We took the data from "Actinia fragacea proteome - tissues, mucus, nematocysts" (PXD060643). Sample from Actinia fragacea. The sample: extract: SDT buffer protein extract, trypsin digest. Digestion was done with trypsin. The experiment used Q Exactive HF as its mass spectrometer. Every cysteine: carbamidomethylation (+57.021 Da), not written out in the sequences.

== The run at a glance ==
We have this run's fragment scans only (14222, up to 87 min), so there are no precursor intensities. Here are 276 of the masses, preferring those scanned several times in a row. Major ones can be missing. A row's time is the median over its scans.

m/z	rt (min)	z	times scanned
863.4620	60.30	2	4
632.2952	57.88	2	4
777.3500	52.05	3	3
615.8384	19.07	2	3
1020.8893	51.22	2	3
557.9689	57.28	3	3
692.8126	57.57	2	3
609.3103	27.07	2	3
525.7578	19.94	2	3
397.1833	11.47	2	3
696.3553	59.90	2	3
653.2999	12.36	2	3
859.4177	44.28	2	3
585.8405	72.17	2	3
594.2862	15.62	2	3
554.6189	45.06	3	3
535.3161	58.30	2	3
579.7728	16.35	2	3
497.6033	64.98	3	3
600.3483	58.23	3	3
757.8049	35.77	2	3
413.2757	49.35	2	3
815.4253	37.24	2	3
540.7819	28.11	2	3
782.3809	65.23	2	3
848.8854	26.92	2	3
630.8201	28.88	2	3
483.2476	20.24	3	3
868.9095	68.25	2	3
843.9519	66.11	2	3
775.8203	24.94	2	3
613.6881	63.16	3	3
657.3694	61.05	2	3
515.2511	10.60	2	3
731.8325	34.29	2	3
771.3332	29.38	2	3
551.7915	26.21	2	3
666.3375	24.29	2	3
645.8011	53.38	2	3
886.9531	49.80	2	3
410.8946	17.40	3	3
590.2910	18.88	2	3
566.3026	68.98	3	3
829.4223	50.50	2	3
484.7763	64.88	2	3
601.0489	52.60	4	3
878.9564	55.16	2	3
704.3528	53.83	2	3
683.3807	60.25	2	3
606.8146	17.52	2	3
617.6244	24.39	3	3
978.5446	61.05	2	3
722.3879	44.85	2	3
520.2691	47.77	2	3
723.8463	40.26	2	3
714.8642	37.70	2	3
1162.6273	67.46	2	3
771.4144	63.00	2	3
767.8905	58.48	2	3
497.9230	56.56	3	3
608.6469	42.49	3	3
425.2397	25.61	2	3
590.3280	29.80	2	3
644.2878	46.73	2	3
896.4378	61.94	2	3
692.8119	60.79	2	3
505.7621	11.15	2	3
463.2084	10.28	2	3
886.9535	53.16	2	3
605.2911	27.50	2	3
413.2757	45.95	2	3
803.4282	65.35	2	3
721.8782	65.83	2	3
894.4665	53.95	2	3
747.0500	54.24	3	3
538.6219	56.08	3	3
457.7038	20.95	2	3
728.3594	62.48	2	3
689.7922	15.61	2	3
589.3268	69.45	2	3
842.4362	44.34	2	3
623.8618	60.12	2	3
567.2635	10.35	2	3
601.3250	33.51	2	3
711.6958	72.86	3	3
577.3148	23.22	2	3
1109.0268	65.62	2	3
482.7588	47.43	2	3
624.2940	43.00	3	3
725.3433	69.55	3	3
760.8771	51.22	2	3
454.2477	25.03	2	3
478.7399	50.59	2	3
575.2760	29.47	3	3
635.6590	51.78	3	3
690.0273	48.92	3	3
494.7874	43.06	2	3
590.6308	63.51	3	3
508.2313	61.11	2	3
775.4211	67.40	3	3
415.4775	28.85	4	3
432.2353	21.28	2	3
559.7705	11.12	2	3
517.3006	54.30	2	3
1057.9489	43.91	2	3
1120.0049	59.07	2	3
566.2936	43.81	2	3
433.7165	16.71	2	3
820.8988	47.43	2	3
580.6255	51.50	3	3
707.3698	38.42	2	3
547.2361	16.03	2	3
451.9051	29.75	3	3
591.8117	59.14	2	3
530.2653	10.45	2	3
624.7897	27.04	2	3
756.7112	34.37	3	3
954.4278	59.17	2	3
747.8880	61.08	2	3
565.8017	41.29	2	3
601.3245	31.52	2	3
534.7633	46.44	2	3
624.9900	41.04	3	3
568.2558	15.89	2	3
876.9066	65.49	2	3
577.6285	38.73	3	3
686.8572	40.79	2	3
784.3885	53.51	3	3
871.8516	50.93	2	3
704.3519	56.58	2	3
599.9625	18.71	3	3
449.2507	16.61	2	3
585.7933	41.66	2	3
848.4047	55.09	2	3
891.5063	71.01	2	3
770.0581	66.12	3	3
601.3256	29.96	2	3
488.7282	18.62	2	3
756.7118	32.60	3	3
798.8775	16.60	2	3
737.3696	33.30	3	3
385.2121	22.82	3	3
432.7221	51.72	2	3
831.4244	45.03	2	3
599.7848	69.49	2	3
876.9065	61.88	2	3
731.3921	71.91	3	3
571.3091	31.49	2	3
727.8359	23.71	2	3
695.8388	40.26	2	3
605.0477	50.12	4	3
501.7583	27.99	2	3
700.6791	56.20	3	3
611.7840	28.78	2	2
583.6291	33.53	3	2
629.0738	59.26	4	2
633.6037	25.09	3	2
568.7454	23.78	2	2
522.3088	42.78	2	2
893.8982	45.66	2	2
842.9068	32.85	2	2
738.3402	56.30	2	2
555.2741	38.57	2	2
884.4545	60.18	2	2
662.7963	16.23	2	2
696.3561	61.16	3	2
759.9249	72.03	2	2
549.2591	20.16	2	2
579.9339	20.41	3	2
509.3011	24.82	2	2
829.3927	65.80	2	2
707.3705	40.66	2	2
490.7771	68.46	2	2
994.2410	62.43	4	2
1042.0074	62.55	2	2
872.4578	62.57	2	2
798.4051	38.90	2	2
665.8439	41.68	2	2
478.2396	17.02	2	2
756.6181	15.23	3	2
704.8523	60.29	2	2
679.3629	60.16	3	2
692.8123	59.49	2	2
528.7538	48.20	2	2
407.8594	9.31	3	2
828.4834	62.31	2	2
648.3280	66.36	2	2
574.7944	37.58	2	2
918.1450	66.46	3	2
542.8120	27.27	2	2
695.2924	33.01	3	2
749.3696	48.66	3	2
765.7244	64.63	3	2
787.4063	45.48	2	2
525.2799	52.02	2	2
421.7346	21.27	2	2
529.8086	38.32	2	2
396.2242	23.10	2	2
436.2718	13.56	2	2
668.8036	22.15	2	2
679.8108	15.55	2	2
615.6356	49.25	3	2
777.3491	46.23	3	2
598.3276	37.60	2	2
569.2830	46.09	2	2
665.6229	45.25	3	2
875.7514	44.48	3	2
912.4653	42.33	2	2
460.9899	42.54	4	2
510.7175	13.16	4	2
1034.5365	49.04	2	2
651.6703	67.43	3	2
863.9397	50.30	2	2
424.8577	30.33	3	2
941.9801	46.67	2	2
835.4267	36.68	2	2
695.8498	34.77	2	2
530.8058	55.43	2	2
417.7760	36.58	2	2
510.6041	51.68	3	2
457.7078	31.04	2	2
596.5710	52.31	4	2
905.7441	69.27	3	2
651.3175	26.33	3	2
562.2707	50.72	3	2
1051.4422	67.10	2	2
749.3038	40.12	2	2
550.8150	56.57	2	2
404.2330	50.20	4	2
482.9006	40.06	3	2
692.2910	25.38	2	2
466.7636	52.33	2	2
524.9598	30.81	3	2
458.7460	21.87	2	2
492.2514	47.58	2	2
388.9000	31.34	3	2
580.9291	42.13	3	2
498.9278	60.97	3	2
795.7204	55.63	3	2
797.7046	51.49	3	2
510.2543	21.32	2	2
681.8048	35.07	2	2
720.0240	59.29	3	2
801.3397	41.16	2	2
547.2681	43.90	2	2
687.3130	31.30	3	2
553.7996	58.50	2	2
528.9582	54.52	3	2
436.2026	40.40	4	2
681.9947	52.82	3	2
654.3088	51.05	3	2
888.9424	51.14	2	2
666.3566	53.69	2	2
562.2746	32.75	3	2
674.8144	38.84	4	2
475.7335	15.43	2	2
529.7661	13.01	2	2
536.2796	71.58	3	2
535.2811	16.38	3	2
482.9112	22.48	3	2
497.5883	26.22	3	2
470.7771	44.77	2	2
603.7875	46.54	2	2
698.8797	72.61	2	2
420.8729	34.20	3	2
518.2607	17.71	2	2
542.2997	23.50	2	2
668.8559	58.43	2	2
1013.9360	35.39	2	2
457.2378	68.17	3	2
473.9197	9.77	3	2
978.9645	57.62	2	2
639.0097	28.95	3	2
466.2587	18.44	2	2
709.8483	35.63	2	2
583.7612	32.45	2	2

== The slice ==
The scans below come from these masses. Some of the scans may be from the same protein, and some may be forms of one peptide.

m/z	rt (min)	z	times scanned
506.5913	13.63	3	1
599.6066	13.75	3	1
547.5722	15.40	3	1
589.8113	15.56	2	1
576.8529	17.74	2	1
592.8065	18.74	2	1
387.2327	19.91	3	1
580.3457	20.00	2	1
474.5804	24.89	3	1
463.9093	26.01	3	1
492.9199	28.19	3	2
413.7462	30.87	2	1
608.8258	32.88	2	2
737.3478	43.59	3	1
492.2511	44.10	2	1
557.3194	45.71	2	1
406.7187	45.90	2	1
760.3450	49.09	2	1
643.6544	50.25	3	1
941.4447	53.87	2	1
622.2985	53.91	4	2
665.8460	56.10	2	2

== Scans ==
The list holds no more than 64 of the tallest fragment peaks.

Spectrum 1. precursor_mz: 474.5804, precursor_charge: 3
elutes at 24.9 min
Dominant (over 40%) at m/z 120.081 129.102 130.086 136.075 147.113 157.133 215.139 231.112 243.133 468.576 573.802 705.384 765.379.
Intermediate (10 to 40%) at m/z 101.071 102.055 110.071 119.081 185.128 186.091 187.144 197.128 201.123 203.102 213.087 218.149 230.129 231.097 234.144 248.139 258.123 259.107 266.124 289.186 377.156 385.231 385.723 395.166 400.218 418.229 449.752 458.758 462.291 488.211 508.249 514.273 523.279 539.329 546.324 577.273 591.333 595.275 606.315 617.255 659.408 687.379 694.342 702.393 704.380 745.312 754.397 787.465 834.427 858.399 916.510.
Best hit: QFTEEQLKEAAK
Estimated confidence: 0.99
Protein: Myophilin-like isoform X1 (LOC116302598, A0A6P8IMJ4, Actinia tenebrosa)
Identified fragments: 101.071 -> a1, 102.055 -> imm(E), 120.081 -> imm(F), 129.102 -> y1-H2O, 130.086 -> y1-NH3, 147.113 -> y1, 201.123 -> y2-NH3, 203.102 -> internal TE-CO, 213.087 -> internal TE-H2O, 218.149 -> y2, 231.097 -> internal TE, 248.139 -> a2, 258.123 -> b2-H2O, 259.107 -> b2-NH3, 289.186 -> y3, 385.231 -> y7-H2O 2+, 385.723 -> y7-NH3 2+, 400.218 -> y4-H2O, 418.229 -> y4, 449.752 -> y8-H2O 2+, 458.758 -> y8 2+, 468.576 -> p-H2O 3+, 488.211 -> b4-H2O, 514.273 -> y9-H2O 2+, 523.279 -> y9 2+, 546.324 -> y5, 573.802 -> y10 2+, 617.255 -> b5-H2O, 659.408 -> y6, 745.312 -> b6-H2O, 787.465 -> y7, 858.399 -> b7-H2O, 916.510 -> y8

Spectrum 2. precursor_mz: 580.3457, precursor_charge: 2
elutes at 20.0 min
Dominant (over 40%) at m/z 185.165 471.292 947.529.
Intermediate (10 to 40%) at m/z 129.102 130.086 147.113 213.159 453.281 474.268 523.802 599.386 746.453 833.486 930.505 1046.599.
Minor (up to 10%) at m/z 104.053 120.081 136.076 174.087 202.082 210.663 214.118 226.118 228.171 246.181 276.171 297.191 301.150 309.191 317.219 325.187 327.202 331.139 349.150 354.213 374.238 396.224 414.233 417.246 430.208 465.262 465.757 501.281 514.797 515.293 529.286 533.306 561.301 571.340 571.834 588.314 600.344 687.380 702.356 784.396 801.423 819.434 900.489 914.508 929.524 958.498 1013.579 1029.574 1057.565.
Best hit: IVNSFKPGAVK
Estimated confidence: 0.99
Protein: Myophilin-like isoform X1 (LOC116302598, A0A6P8IMJ4, Actinia tenebrosa)
Identified fragments: 120.081 -> imm(F), 129.102 -> y1-H2O, 130.086 -> y1-NH3, 147.113 -> y1, 174.087 -> internal NS-CO, 185.165 -> a2, 202.082 -> internal NS, 213.159 -> b2, 214.118 -> internal VN, 226.118 -> internal PGA, 228.171 -> y2-H2O, 246.181 -> y2, 276.171 -> internal FK, 301.150 -> internal VNS, 309.191 -> b3-H2O, 317.219 -> y3, 325.187 -> internal PGAV, 327.202 -> b3, 331.139 -> internal NSF-H2O, 349.150 -> internal NSF, 354.213 -> internal KPGA, 374.238 -> y4, 396.224 -> b4-H2O, 414.233 -> b4, 417.246 -> y8 2+, 465.262 -> y9-H2O 2+, 465.757 -> y9-NH3 2+, 471.292 -> y5, 474.268 -> y9 2+, 514.797 -> y10-H2O 2+, 515.293 -> y10-NH3 2+, 523.802 -> y10 2+, 533.306 -> a5, 561.301 -> b5, 571.340 -> p-H2O 2+, 571.834 -> p-NH3 2+, 599.386 -> y6, 746.453 -> y7, 833.486 -> y8, 914.508 -> b9, 929.524 -> y9-H2O, 930.505 -> y9-NH3, 947.529 -> y9, 1013.579 -> b10, 1029.574 -> y10-NH3, 1046.599 -> y10

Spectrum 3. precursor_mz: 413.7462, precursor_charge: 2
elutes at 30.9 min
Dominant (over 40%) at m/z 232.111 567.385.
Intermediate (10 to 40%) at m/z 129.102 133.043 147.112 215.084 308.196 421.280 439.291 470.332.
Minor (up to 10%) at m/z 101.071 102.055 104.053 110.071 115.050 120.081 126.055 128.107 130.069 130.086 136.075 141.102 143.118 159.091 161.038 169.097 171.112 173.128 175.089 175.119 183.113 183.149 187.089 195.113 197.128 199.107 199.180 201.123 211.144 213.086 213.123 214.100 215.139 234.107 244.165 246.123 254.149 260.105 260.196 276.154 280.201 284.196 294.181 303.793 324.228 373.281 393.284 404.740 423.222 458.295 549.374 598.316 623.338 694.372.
Best hit: CVPIPIK
Estimated confidence: 0.85
Protein: Uncharacterized protein LOC116295406 (LOC116295406, A0A6P8I2E1, Actinia tenebrosa)
Identified fragments: 129.102 -> y1-H2O, 130.086 -> y1-NH3, 133.043 -> a1, 147.112 -> y1, 183.149 -> internal PI-CO, 197.128 -> internal VP, 211.144 -> internal PI, 232.111 -> a2, 260.105 -> b2, 260.196 -> y2, 284.196 -> y5 2+, 308.196 -> internal PIP, 324.228 -> internal IPI, 404.740 -> p-H2O 2+, 421.280 -> internal PIPI, 470.332 -> y4, 567.385 -> y5

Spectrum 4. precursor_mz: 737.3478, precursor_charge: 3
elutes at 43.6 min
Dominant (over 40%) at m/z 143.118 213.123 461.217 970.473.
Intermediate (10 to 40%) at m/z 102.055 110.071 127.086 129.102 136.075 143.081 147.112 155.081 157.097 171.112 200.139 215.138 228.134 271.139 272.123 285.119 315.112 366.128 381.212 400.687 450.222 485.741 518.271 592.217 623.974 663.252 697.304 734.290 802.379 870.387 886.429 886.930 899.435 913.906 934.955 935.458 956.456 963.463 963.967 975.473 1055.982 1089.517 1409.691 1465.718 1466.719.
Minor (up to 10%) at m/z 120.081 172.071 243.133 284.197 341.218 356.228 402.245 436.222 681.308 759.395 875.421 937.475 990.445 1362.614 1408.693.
Best hit: VGNLSYDVEDKDLEDHFSK
Estimated confidence: 0.99
Protein: Glycine-rich RNA-binding protein 2-like isoform X1 (LOC116299050, A0A6P8ICN3, Actinia tenebrosa)
Identified fragments: 102.055 -> imm(E), 110.071 -> imm(H), 120.081 -> imm(F), 129.102 -> a2, 136.075 -> imm(Y), 147.112 -> y1, 157.097 -> b2, 271.139 -> b3, 366.128 -> internal SYD, 381.212 -> y3, 518.271 -> y4, 870.387 -> y14 2+, 875.421 -> y7, 913.906 -> y15 2+, 990.445 -> y8, 1055.982 -> y18 2+, 1362.614 -> y11

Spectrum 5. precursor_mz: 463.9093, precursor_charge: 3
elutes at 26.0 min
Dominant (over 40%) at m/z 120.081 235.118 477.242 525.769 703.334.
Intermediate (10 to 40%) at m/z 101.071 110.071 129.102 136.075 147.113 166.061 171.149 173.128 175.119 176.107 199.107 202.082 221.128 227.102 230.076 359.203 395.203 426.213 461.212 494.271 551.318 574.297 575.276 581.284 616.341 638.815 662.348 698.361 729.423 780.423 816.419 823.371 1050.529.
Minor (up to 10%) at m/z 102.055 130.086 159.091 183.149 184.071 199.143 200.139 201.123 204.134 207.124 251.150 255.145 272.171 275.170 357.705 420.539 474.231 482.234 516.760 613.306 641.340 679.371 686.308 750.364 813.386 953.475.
Best hit: LPEPHLQTDSPR
Estimated confidence: 0.99
Protein: Uncharacterized protein LOC116290008 (LOC116290008, A0A6P8H8T6, Actinia tenebrosa)
Identified fragments: 101.071 -> imm(Q), 102.055 -> imm(E), 110.071 -> imm(H), 175.119 -> y1, 183.149 -> a2, 255.145 -> y2-NH3, 272.171 -> y2, 359.203 -> y3, 426.213 -> y11 3+, 461.212 -> internal PEPH, 474.231 -> y4, 477.242 -> y8 2+, 516.760 -> y9-H2O 2+, 525.769 -> y9 2+, 574.297 -> b5, 575.276 -> y5, 581.284 -> y10-H2O 2+, 638.815 -> y11 2+, 686.308 -> y6-NH3, 703.334 -> y6, 816.419 -> y7, 953.475 -> y8, 1050.529 -> y9

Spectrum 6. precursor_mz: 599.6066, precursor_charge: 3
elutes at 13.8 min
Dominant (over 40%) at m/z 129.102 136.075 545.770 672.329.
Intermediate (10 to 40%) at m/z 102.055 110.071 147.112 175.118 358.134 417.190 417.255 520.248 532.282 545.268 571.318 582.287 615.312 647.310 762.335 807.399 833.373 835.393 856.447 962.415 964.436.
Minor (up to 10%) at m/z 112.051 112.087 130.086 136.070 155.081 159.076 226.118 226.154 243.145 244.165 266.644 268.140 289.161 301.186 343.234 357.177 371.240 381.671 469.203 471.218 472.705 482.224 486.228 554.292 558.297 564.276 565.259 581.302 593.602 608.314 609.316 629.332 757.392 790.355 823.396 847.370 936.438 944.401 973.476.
Best hit: RITEDGYEADDDKNR
Estimated confidence: 0.99
Protein: Uncharacterized protein LOC116290008 (LOC116290008, A0A6P8H8T6, Actinia tenebrosa)
Identified fragments: 102.055 -> imm(E), 112.087 -> imm(R-NH3), 136.075 -> imm(Y), 175.118 -> y1, 243.145 -> internal KN, 266.644 -> y4 2+, 289.161 -> y2, 371.240 -> b3, 381.671 -> y6 2+, 417.190 -> y7 2+, 417.255 -> y3, 472.705 -> y8-H2O 2+, 532.282 -> y4, 593.602 -> p-H2O 3+, 615.312 -> b5, 647.310 -> y5, 672.329 -> b6, 762.335 -> y6, 807.399 -> a7, 833.373 -> y7, 835.393 -> b7, 936.438 -> a8, 944.401 -> y8-H2O, 962.415 -> y8, 964.436 -> b8

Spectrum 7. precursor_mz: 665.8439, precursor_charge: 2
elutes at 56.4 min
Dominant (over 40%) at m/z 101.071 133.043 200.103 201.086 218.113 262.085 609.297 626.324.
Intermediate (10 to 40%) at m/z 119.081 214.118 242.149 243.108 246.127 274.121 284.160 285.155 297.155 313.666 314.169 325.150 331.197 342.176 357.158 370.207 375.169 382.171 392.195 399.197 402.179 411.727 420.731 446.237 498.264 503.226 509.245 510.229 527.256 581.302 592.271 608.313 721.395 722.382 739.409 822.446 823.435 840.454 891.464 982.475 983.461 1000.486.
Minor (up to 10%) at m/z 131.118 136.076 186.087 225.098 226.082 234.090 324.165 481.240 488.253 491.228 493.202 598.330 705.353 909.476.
Best hit: QNVGQVITCLQA
Estimated confidence: 0.99
Protein: Myophilin-like isoform X1 (LOC116302598, A0A6P8IMJ4, Actinia tenebrosa)
Identified fragments: 101.071 -> a1, 133.043 -> imm(C(cam)), 186.087 -> internal GQ, 200.103 -> y2-H2O, 201.086 -> y2-NH3, 214.118 -> internal NV, 218.113 -> y2, 225.098 -> b2-H2O, 226.082 -> b2-NH3, 234.090 -> internal TC-CO, 242.149 -> internal LQ, 243.108 -> b2, 246.127 -> internal CL-CO, 262.085 -> internal TC, 274.121 -> internal CL, 285.155 -> internal VGQ, 314.169 -> y3-NH3, 324.165 -> b3-H2O, 325.150 -> b3-NH3, 331.197 -> y3, 342.176 -> b3, 357.158 -> internal ITC-H2O, 375.169 -> internal ITC, 382.171 -> b4-NH3, 399.197 -> b4, 402.179 -> internal CLQ, 488.253 -> internal ITCL, 491.228 -> y4, 503.226 -> internal TCLQ, 509.245 -> b5-H2O, 510.229 -> b5-NH3, 527.256 -> b5, 592.271 -> y5, 598.330 -> a6, 608.313 -> b6-H2O, 609.297 -> b6-NH3, 626.324 -> b6, 705.353 -> y6, 721.395 -> b7-H2O, 722.382 -> b7-NH3, 739.409 -> b7, 822.446 -> b8-H2O, 823.435 -> b8-NH3, 840.454 -> b8, 982.475 -> b9-H2O, 983.461 -> b9-NH3, 1000.486 -> b9

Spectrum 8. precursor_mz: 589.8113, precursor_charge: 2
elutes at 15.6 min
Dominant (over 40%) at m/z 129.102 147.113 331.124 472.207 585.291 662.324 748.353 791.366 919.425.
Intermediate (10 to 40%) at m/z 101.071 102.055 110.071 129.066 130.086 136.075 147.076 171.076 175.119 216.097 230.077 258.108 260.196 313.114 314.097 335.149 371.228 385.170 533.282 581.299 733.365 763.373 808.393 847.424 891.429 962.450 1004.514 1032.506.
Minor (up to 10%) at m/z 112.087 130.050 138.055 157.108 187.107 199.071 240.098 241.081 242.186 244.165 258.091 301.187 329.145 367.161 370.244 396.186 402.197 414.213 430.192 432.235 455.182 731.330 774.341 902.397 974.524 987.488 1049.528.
Best hit: RQFTEEQLK
Estimated confidence: 0.99
Protein: Myophilin-like isoform X1 (LOC116302598, A0A6P8IMJ4, Actinia tenebrosa)
Identified fragments: 101.071 -> imm(Q), 102.055 -> imm(E), 112.087 -> imm(R-NH3), 129.102 -> y1-H2O, 130.086 -> y1-NH3, 147.113 -> y1, 242.186 -> y2-H2O, 260.196 -> y2, 370.244 -> y3-H2O, 371.228 -> y3-NH3, 396.186 -> b6 2+, 432.235 -> b3, 533.282 -> b4, 581.299 -> p-NH3 2+, 662.324 -> b5, 763.373 -> a6, 774.341 -> b6-NH3, 791.366 -> b6, 891.429 -> a7, 902.397 -> b7-NH3, 919.425 -> b7, 1004.514 -> a8, 1032.506 -> b8

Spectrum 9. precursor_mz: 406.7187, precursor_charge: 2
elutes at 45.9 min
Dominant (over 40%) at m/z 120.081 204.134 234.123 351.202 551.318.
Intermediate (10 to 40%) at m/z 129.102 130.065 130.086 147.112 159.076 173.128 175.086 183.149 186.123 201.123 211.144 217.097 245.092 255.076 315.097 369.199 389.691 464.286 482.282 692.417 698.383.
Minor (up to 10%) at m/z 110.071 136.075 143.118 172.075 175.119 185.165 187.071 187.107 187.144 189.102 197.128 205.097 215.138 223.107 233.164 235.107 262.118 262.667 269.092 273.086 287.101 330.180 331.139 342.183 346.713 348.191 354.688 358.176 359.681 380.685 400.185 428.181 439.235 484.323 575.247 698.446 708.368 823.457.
Best hit: NFSFLGK
Estimated confidence: 0.95
Protein: Uncharacterized protein LOC116295406 (LOC116295406, A0A6P8I2E1, Actinia tenebrosa)
Identified fragments: 120.081 -> imm(F), 129.102 -> y1-H2O, 130.086 -> y1-NH3, 147.112 -> y1, 186.123 -> y2-H2O, 187.107 -> y2-NH3, 204.134 -> y2, 217.097 -> internal FS-H2O, 234.123 -> a2, 235.107 -> internal FS, 245.092 -> b2-NH3, 262.118 -> b2, 330.180 -> internal SFL-H2O, 331.139 -> b3-H2O, 348.191 -> internal SFL, 464.286 -> y4, 551.318 -> y5, 698.383 -> y6

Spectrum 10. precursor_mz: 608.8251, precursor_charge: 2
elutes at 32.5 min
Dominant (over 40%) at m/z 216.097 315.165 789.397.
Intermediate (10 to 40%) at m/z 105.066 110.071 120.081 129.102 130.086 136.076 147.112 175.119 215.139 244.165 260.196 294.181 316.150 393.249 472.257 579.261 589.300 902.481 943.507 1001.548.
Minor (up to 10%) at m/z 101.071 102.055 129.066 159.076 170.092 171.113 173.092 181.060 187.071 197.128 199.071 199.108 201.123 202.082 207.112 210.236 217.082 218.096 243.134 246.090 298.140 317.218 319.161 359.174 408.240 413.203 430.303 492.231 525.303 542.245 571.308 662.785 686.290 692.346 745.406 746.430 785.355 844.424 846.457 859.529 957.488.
Best hit: SQVLPISDETK
Estimated confidence: 0.99
Protein: Alpha-mannosidase (LOC116289045, A0A6P8HGV7, Actinia tenebrosa)
Identified fragments: 101.071 -> imm(Q), 102.055 -> imm(E), 129.102 -> y1-H2O, 130.086 -> y1-NH3, 147.112 -> y1, 199.071 -> b2-NH3, 201.123 -> internal IS, 216.097 -> b2, 298.140 -> b3-NH3, 315.165 -> b3, 316.150 -> internal ISD, 413.203 -> internal PISD, 492.231 -> y4, 525.303 -> b5, 542.245 -> internal PISDE, 579.261 -> y5, 692.346 -> y6, 789.397 -> y7, 902.481 -> y8, 1001.548 -> y9

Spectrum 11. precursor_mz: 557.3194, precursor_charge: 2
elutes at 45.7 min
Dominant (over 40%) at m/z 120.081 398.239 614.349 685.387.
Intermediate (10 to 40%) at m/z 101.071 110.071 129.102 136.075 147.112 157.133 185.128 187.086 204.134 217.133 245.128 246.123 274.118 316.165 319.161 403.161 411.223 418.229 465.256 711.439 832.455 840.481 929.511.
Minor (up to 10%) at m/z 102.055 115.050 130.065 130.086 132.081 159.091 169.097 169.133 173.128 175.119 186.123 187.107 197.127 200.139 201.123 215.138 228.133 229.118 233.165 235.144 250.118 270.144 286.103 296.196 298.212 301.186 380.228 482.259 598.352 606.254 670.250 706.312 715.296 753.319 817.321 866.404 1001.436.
Best hit: LAPFAPVVDGK
Estimated confidence: 0.99
Protein: Uncharacterized protein LOC116305864 (LOC116305864, A0A6P8J0K9, Actinia tenebrosa)
Identified fragments: 120.081 -> imm(F), 129.102 -> y1-H2O, 130.086 -> y1-NH3, 147.112 -> y1, 157.133 -> a2, 185.128 -> b2, 186.123 -> y2-H2O, 187.107 -> y2-NH3, 204.134 -> y2, 296.196 -> internal PVV, 316.165 -> internal APF, 319.161 -> y3, 411.223 -> internal PVVD, 418.229 -> y4, 465.256 -> y9 2+, 614.349 -> y6, 685.387 -> y7, 832.455 -> y8, 929.511 -> y9

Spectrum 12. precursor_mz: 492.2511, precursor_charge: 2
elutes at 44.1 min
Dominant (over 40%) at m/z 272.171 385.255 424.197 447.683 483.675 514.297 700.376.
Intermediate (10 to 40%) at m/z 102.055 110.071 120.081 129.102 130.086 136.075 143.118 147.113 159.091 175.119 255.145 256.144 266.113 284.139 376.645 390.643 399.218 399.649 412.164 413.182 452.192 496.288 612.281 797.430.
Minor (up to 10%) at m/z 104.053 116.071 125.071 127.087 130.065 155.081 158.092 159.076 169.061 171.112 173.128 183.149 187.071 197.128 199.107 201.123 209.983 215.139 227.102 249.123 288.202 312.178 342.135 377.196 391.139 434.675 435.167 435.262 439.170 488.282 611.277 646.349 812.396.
Best hit: EGPWELPR
Estimated confidence: 0.99
Protein: Uncharacterized protein LOC116286609 (LOC116286609, A0A6P8H8E7, Actinia tenebrosa)
Identified fragments: 102.055 -> a1, 127.087 -> internal GP-CO, 155.081 -> internal GP, 158.092 -> y1-NH3, 159.076 -> a2, 159.091 -> imm(W), 169.061 -> b2-H2O, 175.119 -> y1, 187.071 -> b2, 255.145 -> y2-NH3, 256.144 -> internal PW-CO, 266.113 -> b3-H2O, 272.171 -> y2, 284.139 -> internal PW, 385.255 -> y3, 399.218 -> y6 2+, 413.182 -> internal PWE, 452.192 -> b4-H2O, 496.288 -> y4-H2O, 514.297 -> y4, 700.376 -> y5, 797.430 -> y6

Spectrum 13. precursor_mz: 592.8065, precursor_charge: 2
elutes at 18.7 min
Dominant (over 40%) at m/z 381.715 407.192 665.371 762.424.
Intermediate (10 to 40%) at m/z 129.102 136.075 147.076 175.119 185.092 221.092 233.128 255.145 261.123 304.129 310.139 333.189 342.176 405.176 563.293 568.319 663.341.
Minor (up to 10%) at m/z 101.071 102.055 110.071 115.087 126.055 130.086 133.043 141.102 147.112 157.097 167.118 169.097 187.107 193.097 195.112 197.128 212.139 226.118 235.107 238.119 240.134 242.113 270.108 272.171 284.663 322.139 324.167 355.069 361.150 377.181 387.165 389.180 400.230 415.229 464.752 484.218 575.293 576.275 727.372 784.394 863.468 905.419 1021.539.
Best hit: YGTTPPPAPQR
Estimated confidence: 0.98
Protein: Uncharacterized protein LOC116290008 (LOC116290008, A0A6P8H8T6, Actinia tenebrosa)
Identified fragments: 101.071 -> imm(Q), 136.075 -> imm(Y), 141.102 -> internal PA-CO, 167.118 -> internal PP-CO, 169.097 -> internal PA, 175.119 -> y1, 193.097 -> a2, 195.112 -> internal PP, 221.092 -> b2, 226.118 -> internal PQ, 284.663 -> y5 2+, 304.129 -> b3-H2O, 322.139 -> b3, 333.189 -> y6 2+, 381.715 -> y7 2+, 400.230 -> y3, 405.176 -> b4-H2O, 568.319 -> y5, 665.371 -> y6, 762.424 -> y7, 863.468 -> y8, 1021.539 -> y10

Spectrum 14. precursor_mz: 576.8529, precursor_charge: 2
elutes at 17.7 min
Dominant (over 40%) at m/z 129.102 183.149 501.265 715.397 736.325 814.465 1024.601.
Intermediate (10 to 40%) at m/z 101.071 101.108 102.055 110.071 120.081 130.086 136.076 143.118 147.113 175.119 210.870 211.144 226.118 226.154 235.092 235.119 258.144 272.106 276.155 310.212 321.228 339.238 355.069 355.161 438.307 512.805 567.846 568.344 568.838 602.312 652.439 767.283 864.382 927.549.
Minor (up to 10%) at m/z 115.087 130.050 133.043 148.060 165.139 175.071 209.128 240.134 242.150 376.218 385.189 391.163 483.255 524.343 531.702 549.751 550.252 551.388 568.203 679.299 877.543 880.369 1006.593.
Best hit: KPIVLTPQEK
Estimated confidence: 0.99
Protein: Uncharacterized protein LOC116290008 (LOC116290008, A0A6P8H8T6, Actinia tenebrosa)
Identified fragments: 101.071 -> imm(Q), 101.108 -> a1, 102.055 -> imm(E), 129.102 -> y1-H2O, 130.086 -> y1-NH3, 147.113 -> y1, 183.149 -> internal PI-CO, 209.128 -> b2-NH3, 211.144 -> internal PI, 226.118 -> internal PQ, 226.154 -> b2, 258.144 -> y2-H2O, 276.155 -> y2, 310.212 -> internal PIV, 321.228 -> b3-H2O, 339.238 -> b3, 355.161 -> internal PQE, 438.307 -> b4, 483.255 -> y4-H2O, 501.265 -> y4, 512.805 -> y9 2+, 524.343 -> internal PIVLT, 551.388 -> b5, 567.846 -> p-H2O 2+, 568.344 -> p-NH3 2+, 602.312 -> y5, 652.439 -> b6, 715.397 -> y6, 814.465 -> y7, 877.543 -> b8, 927.549 -> y8, 1006.593 -> b9, 1024.601 -> y9

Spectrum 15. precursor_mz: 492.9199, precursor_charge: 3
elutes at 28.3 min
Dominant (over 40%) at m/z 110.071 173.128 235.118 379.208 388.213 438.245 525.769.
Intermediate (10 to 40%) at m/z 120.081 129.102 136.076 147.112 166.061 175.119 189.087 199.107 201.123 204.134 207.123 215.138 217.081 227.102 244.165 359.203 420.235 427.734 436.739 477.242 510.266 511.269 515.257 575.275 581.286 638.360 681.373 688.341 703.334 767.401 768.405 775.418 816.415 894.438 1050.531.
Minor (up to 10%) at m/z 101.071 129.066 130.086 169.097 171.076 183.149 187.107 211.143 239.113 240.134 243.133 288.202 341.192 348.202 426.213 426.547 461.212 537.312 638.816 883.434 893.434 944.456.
Compared with scan 5, the neutral mass is about 87.03 Da heavier. Recurring here: that scan's y5, y6, y7, y8 2+, y9, y9 2+, y11 2+ and y11 3+.
Best hit: SLPEPHLQTDSPR
Estimated confidence: 0.99
Protein: Uncharacterized protein LOC116290008 (LOC116290008, A0A6P8H8T6, Actinia tenebrosa)
Identified fragments: 101.071 -> imm(Q), 110.071 -> imm(H), 173.128 -> a2, 175.119 -> y1, 201.123 -> b2, 341.192 -> y3-H2O, 348.202 -> internal PHL, 359.203 -> y3, 379.208 -> internal HLQ, 426.213 -> y11 3+, 426.547 -> y11 3+ M+1, 461.212 -> internal PEPH, 477.242 -> y8 2+, 525.769 -> y9 2+, 575.275 -> y5, 581.286 -> y10-H2O 2+, 638.816 -> y11 2+, 703.334 -> y6, 816.415 -> y7, 1050.531 -> y9

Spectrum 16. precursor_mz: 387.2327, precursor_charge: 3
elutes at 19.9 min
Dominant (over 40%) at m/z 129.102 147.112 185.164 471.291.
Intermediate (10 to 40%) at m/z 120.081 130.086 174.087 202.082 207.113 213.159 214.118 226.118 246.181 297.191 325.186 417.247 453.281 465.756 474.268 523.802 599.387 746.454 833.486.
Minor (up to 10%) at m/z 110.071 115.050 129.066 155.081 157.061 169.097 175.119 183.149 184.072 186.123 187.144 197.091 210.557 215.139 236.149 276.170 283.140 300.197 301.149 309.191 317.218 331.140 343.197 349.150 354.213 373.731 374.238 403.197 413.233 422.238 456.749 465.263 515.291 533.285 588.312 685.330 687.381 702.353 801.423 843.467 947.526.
Same neutral mass as scan 2, at another charge and at about the same time. Shared peaks include that scan's y5, y6, y7, y8, y8 2+, y9, y9 2+ and y10 2+.
Best hit: IVNSFKPGAVK
Estimated confidence: 0.99
Protein: Myophilin-like isoform X1 (LOC116302598, A0A6P8IMJ4, Actinia tenebrosa)
Identified fragments: 120.081 -> imm(F), 129.066 -> internal GA, 129.102 -> y1-H2O, 130.086 -> y1-NH3, 147.112 -> y1, 155.081 -> internal PG, 174.087 -> internal NS-CO, 184.072 -> internal NS-H2O, 185.164 -> a2, 186.123 -> internal VN-CO, 202.082 -> internal NS, 213.159 -> b2, 214.118 -> internal VN, 226.118 -> internal PGA, 236.149 -> y5 2+, 246.181 -> y2, 276.170 -> internal FK, 283.140 -> internal VNS-H2O, 300.197 -> y6 2+, 301.149 -> internal VNS, 309.191 -> b3-H2O, 317.218 -> y3, 325.186 -> internal PGAV, 331.140 -> internal NSF-H2O, 349.150 -> internal NSF, 354.213 -> internal KPGA, 373.731 -> y7 2+, 374.238 -> y4, 413.233 -> b8-H2O 2+, 417.247 -> y8 2+, 422.238 -> b8 2+, 465.263 -> y9-H2O 2+, 465.756 -> y9-NH3 2+, 471.291 -> y5, 474.268 -> y9 2+, 515.291 -> y10-NH3 2+, 523.802 -> y10 2+, 599.387 -> y6, 746.454 -> y7, 833.486 -> y8, 843.467 -> b8, 947.526 -> y9

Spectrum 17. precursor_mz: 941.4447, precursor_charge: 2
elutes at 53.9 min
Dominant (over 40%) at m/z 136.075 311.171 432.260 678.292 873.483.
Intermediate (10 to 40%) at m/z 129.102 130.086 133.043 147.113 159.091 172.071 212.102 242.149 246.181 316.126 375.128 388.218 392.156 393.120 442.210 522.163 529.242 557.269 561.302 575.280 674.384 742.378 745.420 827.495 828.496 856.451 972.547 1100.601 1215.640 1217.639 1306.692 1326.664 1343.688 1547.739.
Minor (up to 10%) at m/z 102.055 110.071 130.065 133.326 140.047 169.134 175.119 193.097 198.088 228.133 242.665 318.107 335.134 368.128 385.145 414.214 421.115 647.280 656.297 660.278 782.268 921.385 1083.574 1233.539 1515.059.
Best hit: GNYGM(ox)QDQVQALEWVK
Estimated confidence: 0.99
Protein: Uncharacterized protein LOC116305864 (LOC116305864, A0A6P8J0K9, Actinia tenebrosa)
Identified fragments: 102.055 -> imm(E), 129.102 -> y1-H2O, 130.086 -> y1-NH3, 136.075 -> imm(Y), 147.113 -> y1, 159.091 -> imm(W), 172.071 -> b2, 228.133 -> internal QV, 246.181 -> y2, 316.126 -> internal EW, 318.107 -> b3-NH3, 335.134 -> b3, 368.128 -> internal YGM(ox), 375.128 -> b4-NH3, 392.156 -> b4, 432.260 -> y3, 522.163 -> b5-NH3, 561.302 -> y4, 674.384 -> y5, 745.420 -> y6, 782.268 -> b7, 856.451 -> y7-NH3, 873.483 -> y7, 972.547 -> y8, 1083.574 -> y9-NH3, 1100.601 -> y9, 1215.640 -> y10, 1326.664 -> y11-NH3, 1343.688 -> y11, 1547.739 -> y13

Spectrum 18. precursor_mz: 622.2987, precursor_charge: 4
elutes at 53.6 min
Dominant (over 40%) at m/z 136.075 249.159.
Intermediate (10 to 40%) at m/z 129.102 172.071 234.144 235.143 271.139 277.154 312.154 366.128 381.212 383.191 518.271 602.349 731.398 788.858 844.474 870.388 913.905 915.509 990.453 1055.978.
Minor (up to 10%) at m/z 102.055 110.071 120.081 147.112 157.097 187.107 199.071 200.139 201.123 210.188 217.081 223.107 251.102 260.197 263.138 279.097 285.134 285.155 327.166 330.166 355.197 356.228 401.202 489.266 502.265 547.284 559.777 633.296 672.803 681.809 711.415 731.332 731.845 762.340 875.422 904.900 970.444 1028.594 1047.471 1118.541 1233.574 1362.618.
Relative to scan 4, this peptide measures about 276.14 Da heavier. Shared peaks include that scan's y3, y4, y7, y8, y11, y14 2+, y15 2+ and y18 2+. Moved by the same mass: that scan's b3 to 547.284 (b5 here).
Best hit: IYVGNLSYDVEDKDLEDHFSK
Estimated confidence: 0.99
Protein: Glycine-rich RNA-binding protein 2-like isoform X1 (LOC116299050, A0A6P8ICN3, Actinia tenebrosa)
Identified fragments: 102.055 -> imm(E), 110.071 -> imm(H), 120.081 -> imm(F), 129.102 -> y1-H2O, 136.075 -> imm(Y), 147.112 -> y1, 157.097 -> internal VG, 172.071 -> internal GN, 201.123 -> internal LS, 223.107 -> internal SY-CO, 234.144 -> y2, 235.143 -> internal YV-CO, 249.159 -> a2, 251.102 -> internal SY, 263.138 -> internal YV, 271.139 -> internal VGN, 277.154 -> b2, 279.097 -> internal YD, 285.134 -> internal HF, 285.155 -> internal GNL, 366.128 -> internal SYD, 381.212 -> y3, 518.271 -> y4, 547.284 -> b5, 559.777 -> y9 2+, 633.296 -> y5, 672.803 -> y11-H2O 2+, 681.809 -> y11 2+, 762.340 -> y6, 788.858 -> y13 2+, 870.388 -> y14 2+, 875.422 -> y7, 904.900 -> y15-H2O 2+, 913.905 -> y15 2+, 970.444 -> y16 2+, 990.453 -> y8, 1047.471 -> y18-NH3 2+, 1055.978 -> y18 2+, 1118.541 -> y9, 1233.574 -> y10, 1362.618 -> y11

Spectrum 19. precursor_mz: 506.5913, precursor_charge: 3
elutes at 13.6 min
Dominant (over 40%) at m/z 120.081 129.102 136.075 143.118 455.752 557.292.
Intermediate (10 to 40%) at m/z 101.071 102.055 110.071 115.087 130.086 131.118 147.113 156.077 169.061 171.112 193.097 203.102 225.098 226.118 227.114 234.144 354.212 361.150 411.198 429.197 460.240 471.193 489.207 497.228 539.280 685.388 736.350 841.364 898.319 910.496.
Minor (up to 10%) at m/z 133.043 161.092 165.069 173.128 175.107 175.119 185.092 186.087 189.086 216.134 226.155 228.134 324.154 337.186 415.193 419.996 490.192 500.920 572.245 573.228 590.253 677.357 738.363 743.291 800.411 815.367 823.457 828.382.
Best hit: QGGYTTPQKPPESK
Estimated confidence: 0.99
Protein: Uncharacterized protein LOC116290008 (LOC116290008, A0A6P8H8T6, Actinia tenebrosa)
Identified fragments: 101.071 -> a1, 102.055 -> imm(E), 129.102 -> y1-H2O, 130.086 -> y1-NH3, 136.075 -> imm(Y), 147.113 -> y1, 169.061 -> b2-NH3, 175.107 -> internal TT-CO, 185.092 -> internal TT-H2O, 186.087 -> b2, 203.102 -> internal TT, 216.134 -> y2-H2O, 225.098 -> b3-H2O, 226.118 -> internal PQ, 226.155 -> internal KP, 234.144 -> y2, 324.154 -> internal PPE, 354.212 -> internal PQK, 455.752 -> y8 2+, 460.240 -> y4, 489.207 -> b5-H2O, 490.192 -> b5-NH3, 500.920 -> p-NH3 3+, 539.280 -> y5-H2O, 557.292 -> y5, 590.253 -> b6-H2O, 677.357 -> internal PQKPPE, 685.388 -> y6, 815.367 -> b8-H2O, 910.496 -> y8

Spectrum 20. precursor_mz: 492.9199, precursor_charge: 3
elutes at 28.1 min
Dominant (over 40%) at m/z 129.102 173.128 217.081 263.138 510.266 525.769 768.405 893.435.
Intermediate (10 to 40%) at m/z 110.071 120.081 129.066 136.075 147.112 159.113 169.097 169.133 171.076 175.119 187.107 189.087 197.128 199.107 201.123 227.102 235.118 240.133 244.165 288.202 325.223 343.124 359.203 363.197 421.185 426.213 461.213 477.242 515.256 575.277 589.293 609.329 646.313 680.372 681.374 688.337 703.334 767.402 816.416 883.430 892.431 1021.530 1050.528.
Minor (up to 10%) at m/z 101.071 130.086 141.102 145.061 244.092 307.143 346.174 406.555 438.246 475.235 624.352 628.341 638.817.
The same precursor as scan 15 and at about the same time. Recurring here: that scan's y5, y6, y7, y8 2+, y9, y9 2+, y11 2+ and y11 3+.
Best hit: SLPEPHLQTDSPR
Estimated confidence: 0.99
Protein: Uncharacterized protein LOC116290008 (LOC116290008, A0A6P8H8T6, Actinia tenebrosa)
Identified fragments: 101.071 -> imm(Q), 110.071 -> imm(H), 173.128 -> a2, 175.119 -> y1, 201.123 -> b2, 359.203 -> y3, 426.213 -> y11 3+, 461.213 -> internal PEPH, 477.242 -> y8 2+, 525.769 -> y9 2+, 575.277 -> y5, 638.817 -> y11 2+, 703.334 -> y6, 816.416 -> y7, 1050.528 -> y9

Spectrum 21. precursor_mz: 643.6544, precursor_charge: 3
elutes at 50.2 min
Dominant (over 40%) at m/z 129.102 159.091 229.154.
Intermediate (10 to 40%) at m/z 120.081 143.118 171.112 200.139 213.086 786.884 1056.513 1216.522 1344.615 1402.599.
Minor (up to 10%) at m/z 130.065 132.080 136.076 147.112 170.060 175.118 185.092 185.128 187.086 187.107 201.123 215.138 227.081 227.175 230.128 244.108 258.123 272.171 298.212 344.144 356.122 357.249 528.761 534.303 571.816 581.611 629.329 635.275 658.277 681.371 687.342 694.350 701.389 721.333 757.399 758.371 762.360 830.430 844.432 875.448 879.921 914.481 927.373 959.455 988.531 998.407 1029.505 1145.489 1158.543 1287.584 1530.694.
Best hit: VAWGEEDARPGDAFAKPL
Estimated confidence: 0.90
Protein: Myophilin-like isoform X1 (LOC116302598, A0A6P8IMJ4, Actinia tenebrosa)
Identified fragments: 120.081 -> imm(F), 143.118 -> a2, 159.091 -> imm(W), 171.112 -> b2, 229.154 -> y2, 357.249 -> y3, 571.816 -> y11 2+, 629.329 -> y12 2+, 758.371 -> y14 2+, 786.884 -> y15 2+, 879.921 -> y16 2+

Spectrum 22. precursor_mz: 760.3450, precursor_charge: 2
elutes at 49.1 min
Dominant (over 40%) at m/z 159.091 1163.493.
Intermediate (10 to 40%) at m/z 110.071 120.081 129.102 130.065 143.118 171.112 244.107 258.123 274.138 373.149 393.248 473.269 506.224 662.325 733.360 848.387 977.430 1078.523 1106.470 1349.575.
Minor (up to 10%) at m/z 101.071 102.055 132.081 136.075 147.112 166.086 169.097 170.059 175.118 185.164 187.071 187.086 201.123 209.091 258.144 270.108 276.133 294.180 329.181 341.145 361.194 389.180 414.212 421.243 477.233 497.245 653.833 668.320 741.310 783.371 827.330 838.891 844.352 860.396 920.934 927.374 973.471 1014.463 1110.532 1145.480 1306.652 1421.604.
Best hit: VAWGEEDARPGDAF
Estimated confidence: 0.99
Protein: Myophilin-like isoform X1 (LOC116302598, A0A6P8IMJ4, Actinia tenebrosa)
Identified fragments: 102.055 -> imm(E), 120.081 -> imm(F), 143.118 -> a2, 159.091 -> imm(W), 166.086 -> y1, 171.112 -> b2, 187.071 -> internal GE, 244.107 -> internal WG, 258.123 -> internal AW, 270.108 -> internal PGD, 341.145 -> internal PGDA, 373.149 -> internal WGE, 414.212 -> b4, 506.224 -> y5, 662.325 -> y6, 733.360 -> y7, 848.387 -> y8, 977.430 -> y9, 1014.463 -> b9, 1106.470 -> y10, 1145.480 -> y11-H2O, 1163.493 -> y11, 1349.575 -> y12

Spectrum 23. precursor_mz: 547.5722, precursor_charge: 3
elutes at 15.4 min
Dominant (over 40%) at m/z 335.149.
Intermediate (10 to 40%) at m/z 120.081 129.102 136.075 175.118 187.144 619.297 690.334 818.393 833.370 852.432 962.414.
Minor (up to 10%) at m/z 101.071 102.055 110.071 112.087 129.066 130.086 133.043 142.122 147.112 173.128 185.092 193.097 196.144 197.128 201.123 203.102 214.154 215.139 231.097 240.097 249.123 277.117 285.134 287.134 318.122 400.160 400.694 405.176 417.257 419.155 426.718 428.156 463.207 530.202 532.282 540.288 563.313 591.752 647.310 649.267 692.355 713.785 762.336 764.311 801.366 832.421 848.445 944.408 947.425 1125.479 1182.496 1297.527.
Compared with scan 6, the neutral mass is about 156.10 Da lighter. The peaks in common include scan 6's y1, y3, y4, y5, y6, y7 and y8. Shifted by that mass: scan 6's b3 to 215.139 (b2 here).
Best hit: ITEDGYEADDDKNR
Estimated confidence: 0.99
Protein: Uncharacterized protein LOC116290008 (LOC116290008, A0A6P8H8T6, Actinia tenebrosa)
Identified fragments: 102.055 -> imm(E), 112.087 -> imm(R-NH3), 136.075 -> imm(Y), 175.118 -> y1, 187.144 -> a2, 197.128 -> b2-H2O, 215.139 -> b2, 417.257 -> y3, 532.282 -> y4, 591.752 -> y10 2+, 647.310 -> y5, 649.267 -> y11 2+, 713.785 -> y12 2+, 762.336 -> y6, 764.311 -> y13 2+, 833.370 -> y7, 944.408 -> y8-H2O, 962.414 -> y8, 1125.479 -> y9, 1182.496 -> y10, 1297.527 -> y11

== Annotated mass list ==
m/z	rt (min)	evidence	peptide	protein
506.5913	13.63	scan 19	QGGYTTPQKPPESK	Uncharacterized protein LOC116290008 (A0A6P8H8T6)
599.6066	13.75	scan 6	RITEDGYEADDDKNR	Uncharacterized protein LOC116290008 (A0A6P8H8T6)
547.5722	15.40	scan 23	ITEDGYEADDDKNR	Uncharacterized protein LOC116290008 (A0A6P8H8T6)
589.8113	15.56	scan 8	RQFTEEQLK	Myophilin-like isoform X1 (A0A6P8IMJ4)
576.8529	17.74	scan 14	KPIVLTPQEK	Uncharacterized protein LOC116290008 (A0A6P8H8T6)
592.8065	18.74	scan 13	YGTTPPPAPQR	Uncharacterized protein LOC116290008 (A0A6P8H8T6)
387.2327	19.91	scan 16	IVNSFKPGAVK	Myophilin-like isoform X1 (A0A6P8IMJ4)
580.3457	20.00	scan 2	IVNSFKPGAVK	Myophilin-like isoform X1 (A0A6P8IMJ4)
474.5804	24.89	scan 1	QFTEEQLKEAAK	Myophilin-like isoform X1 (A0A6P8IMJ4)
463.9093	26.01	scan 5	LPEPHLQTDSPR	Uncharacterized protein LOC116290008 (A0A6P8H8T6)
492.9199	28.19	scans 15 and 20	SLPEPHLQTDSPR	Uncharacterized protein LOC116290008 (A0A6P8H8T6)
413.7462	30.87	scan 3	CVPIPIK	Uncharacterized protein LOC116295406 (A0A6P8I2E1)
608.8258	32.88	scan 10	SQVLPISDETK	Alpha-mannosidase (A0A6P8HGV7)
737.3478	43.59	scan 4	VGNLSYDVEDKDLEDHFSK	Glycine-rich RNA-binding protein 2-like isoform X1 (A0A6P8ICN3)
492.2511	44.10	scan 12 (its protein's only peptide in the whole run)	EGPWELPR	Uncharacterized protein LOC116286609 (A0A6P8H8E7) (rests on one peptide)
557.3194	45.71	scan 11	LAPFAPVVDGK	Uncharacterized protein LOC116305864 (A0A6P8J0K9)
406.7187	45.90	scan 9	NFSFLGK	Uncharacterized protein LOC116295406 (A0A6P8I2E1)
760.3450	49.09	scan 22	VAWGEEDARPGDAF	Myophilin-like isoform X1 (A0A6P8IMJ4)
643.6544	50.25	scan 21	VAWGEEDARPGDAFAKPL	Myophilin-like isoform X1 (A0A6P8IMJ4)
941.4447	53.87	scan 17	GNYGM(ox)QDQVQALEWVK	Uncharacterized protein LOC116305864 (A0A6P8J0K9)
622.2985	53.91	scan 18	IYVGNLSYDVEDKDLEDHFSK	Glycine-rich RNA-binding protein 2-like isoform X1 (A0A6P8ICN3)
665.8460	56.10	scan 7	QNVGQVITCLQA	Myophilin-like isoform X1 (A0A6P8IMJ4)

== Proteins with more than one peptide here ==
- Scans 1, 2, 7, 8, 16, 21 and 22: 6 peptides of Myophilin-like isoform X1 (LOC116302598, A0A6P8IMJ4, Actinia tenebrosa). These scans cover residues 42-59, 68-78, 120-131 and 156-168 of its 171 residues.
- Scans 3 and 9: 2 peptides of Uncharacterized protein LOC116295406 (LOC116295406, A0A6P8I2E1, Actinia tenebrosa). These scans cover residues 1724-1730 and 3392-3398 of its 6701 residues.
- Scans 4 and 18: 2 peptides of Glycine-rich RNA-binding protein 2-like isoform X1 (LOC116299050, A0A6P8ICN3, Actinia tenebrosa). These scans cover residues 8-28 of its 180 residues.
- Scans 5, 6, 13, 14, 15, 19, 20 and 23: 7 peptides of Uncharacterized protein LOC116290008 (LOC116290008, A0A6P8H8T6, Actinia tenebrosa). These scans cover residues 608-621, 631-641, 692-701 and 1668-1695 of its 1753 residues.
- Scans 11 and 17: 2 peptides of Uncharacterized protein LOC116305864 (LOC116305864, A0A6P8J0K9, Actinia tenebrosa). These scans cover residues 105-120 and 224-234 of its 1116 residues.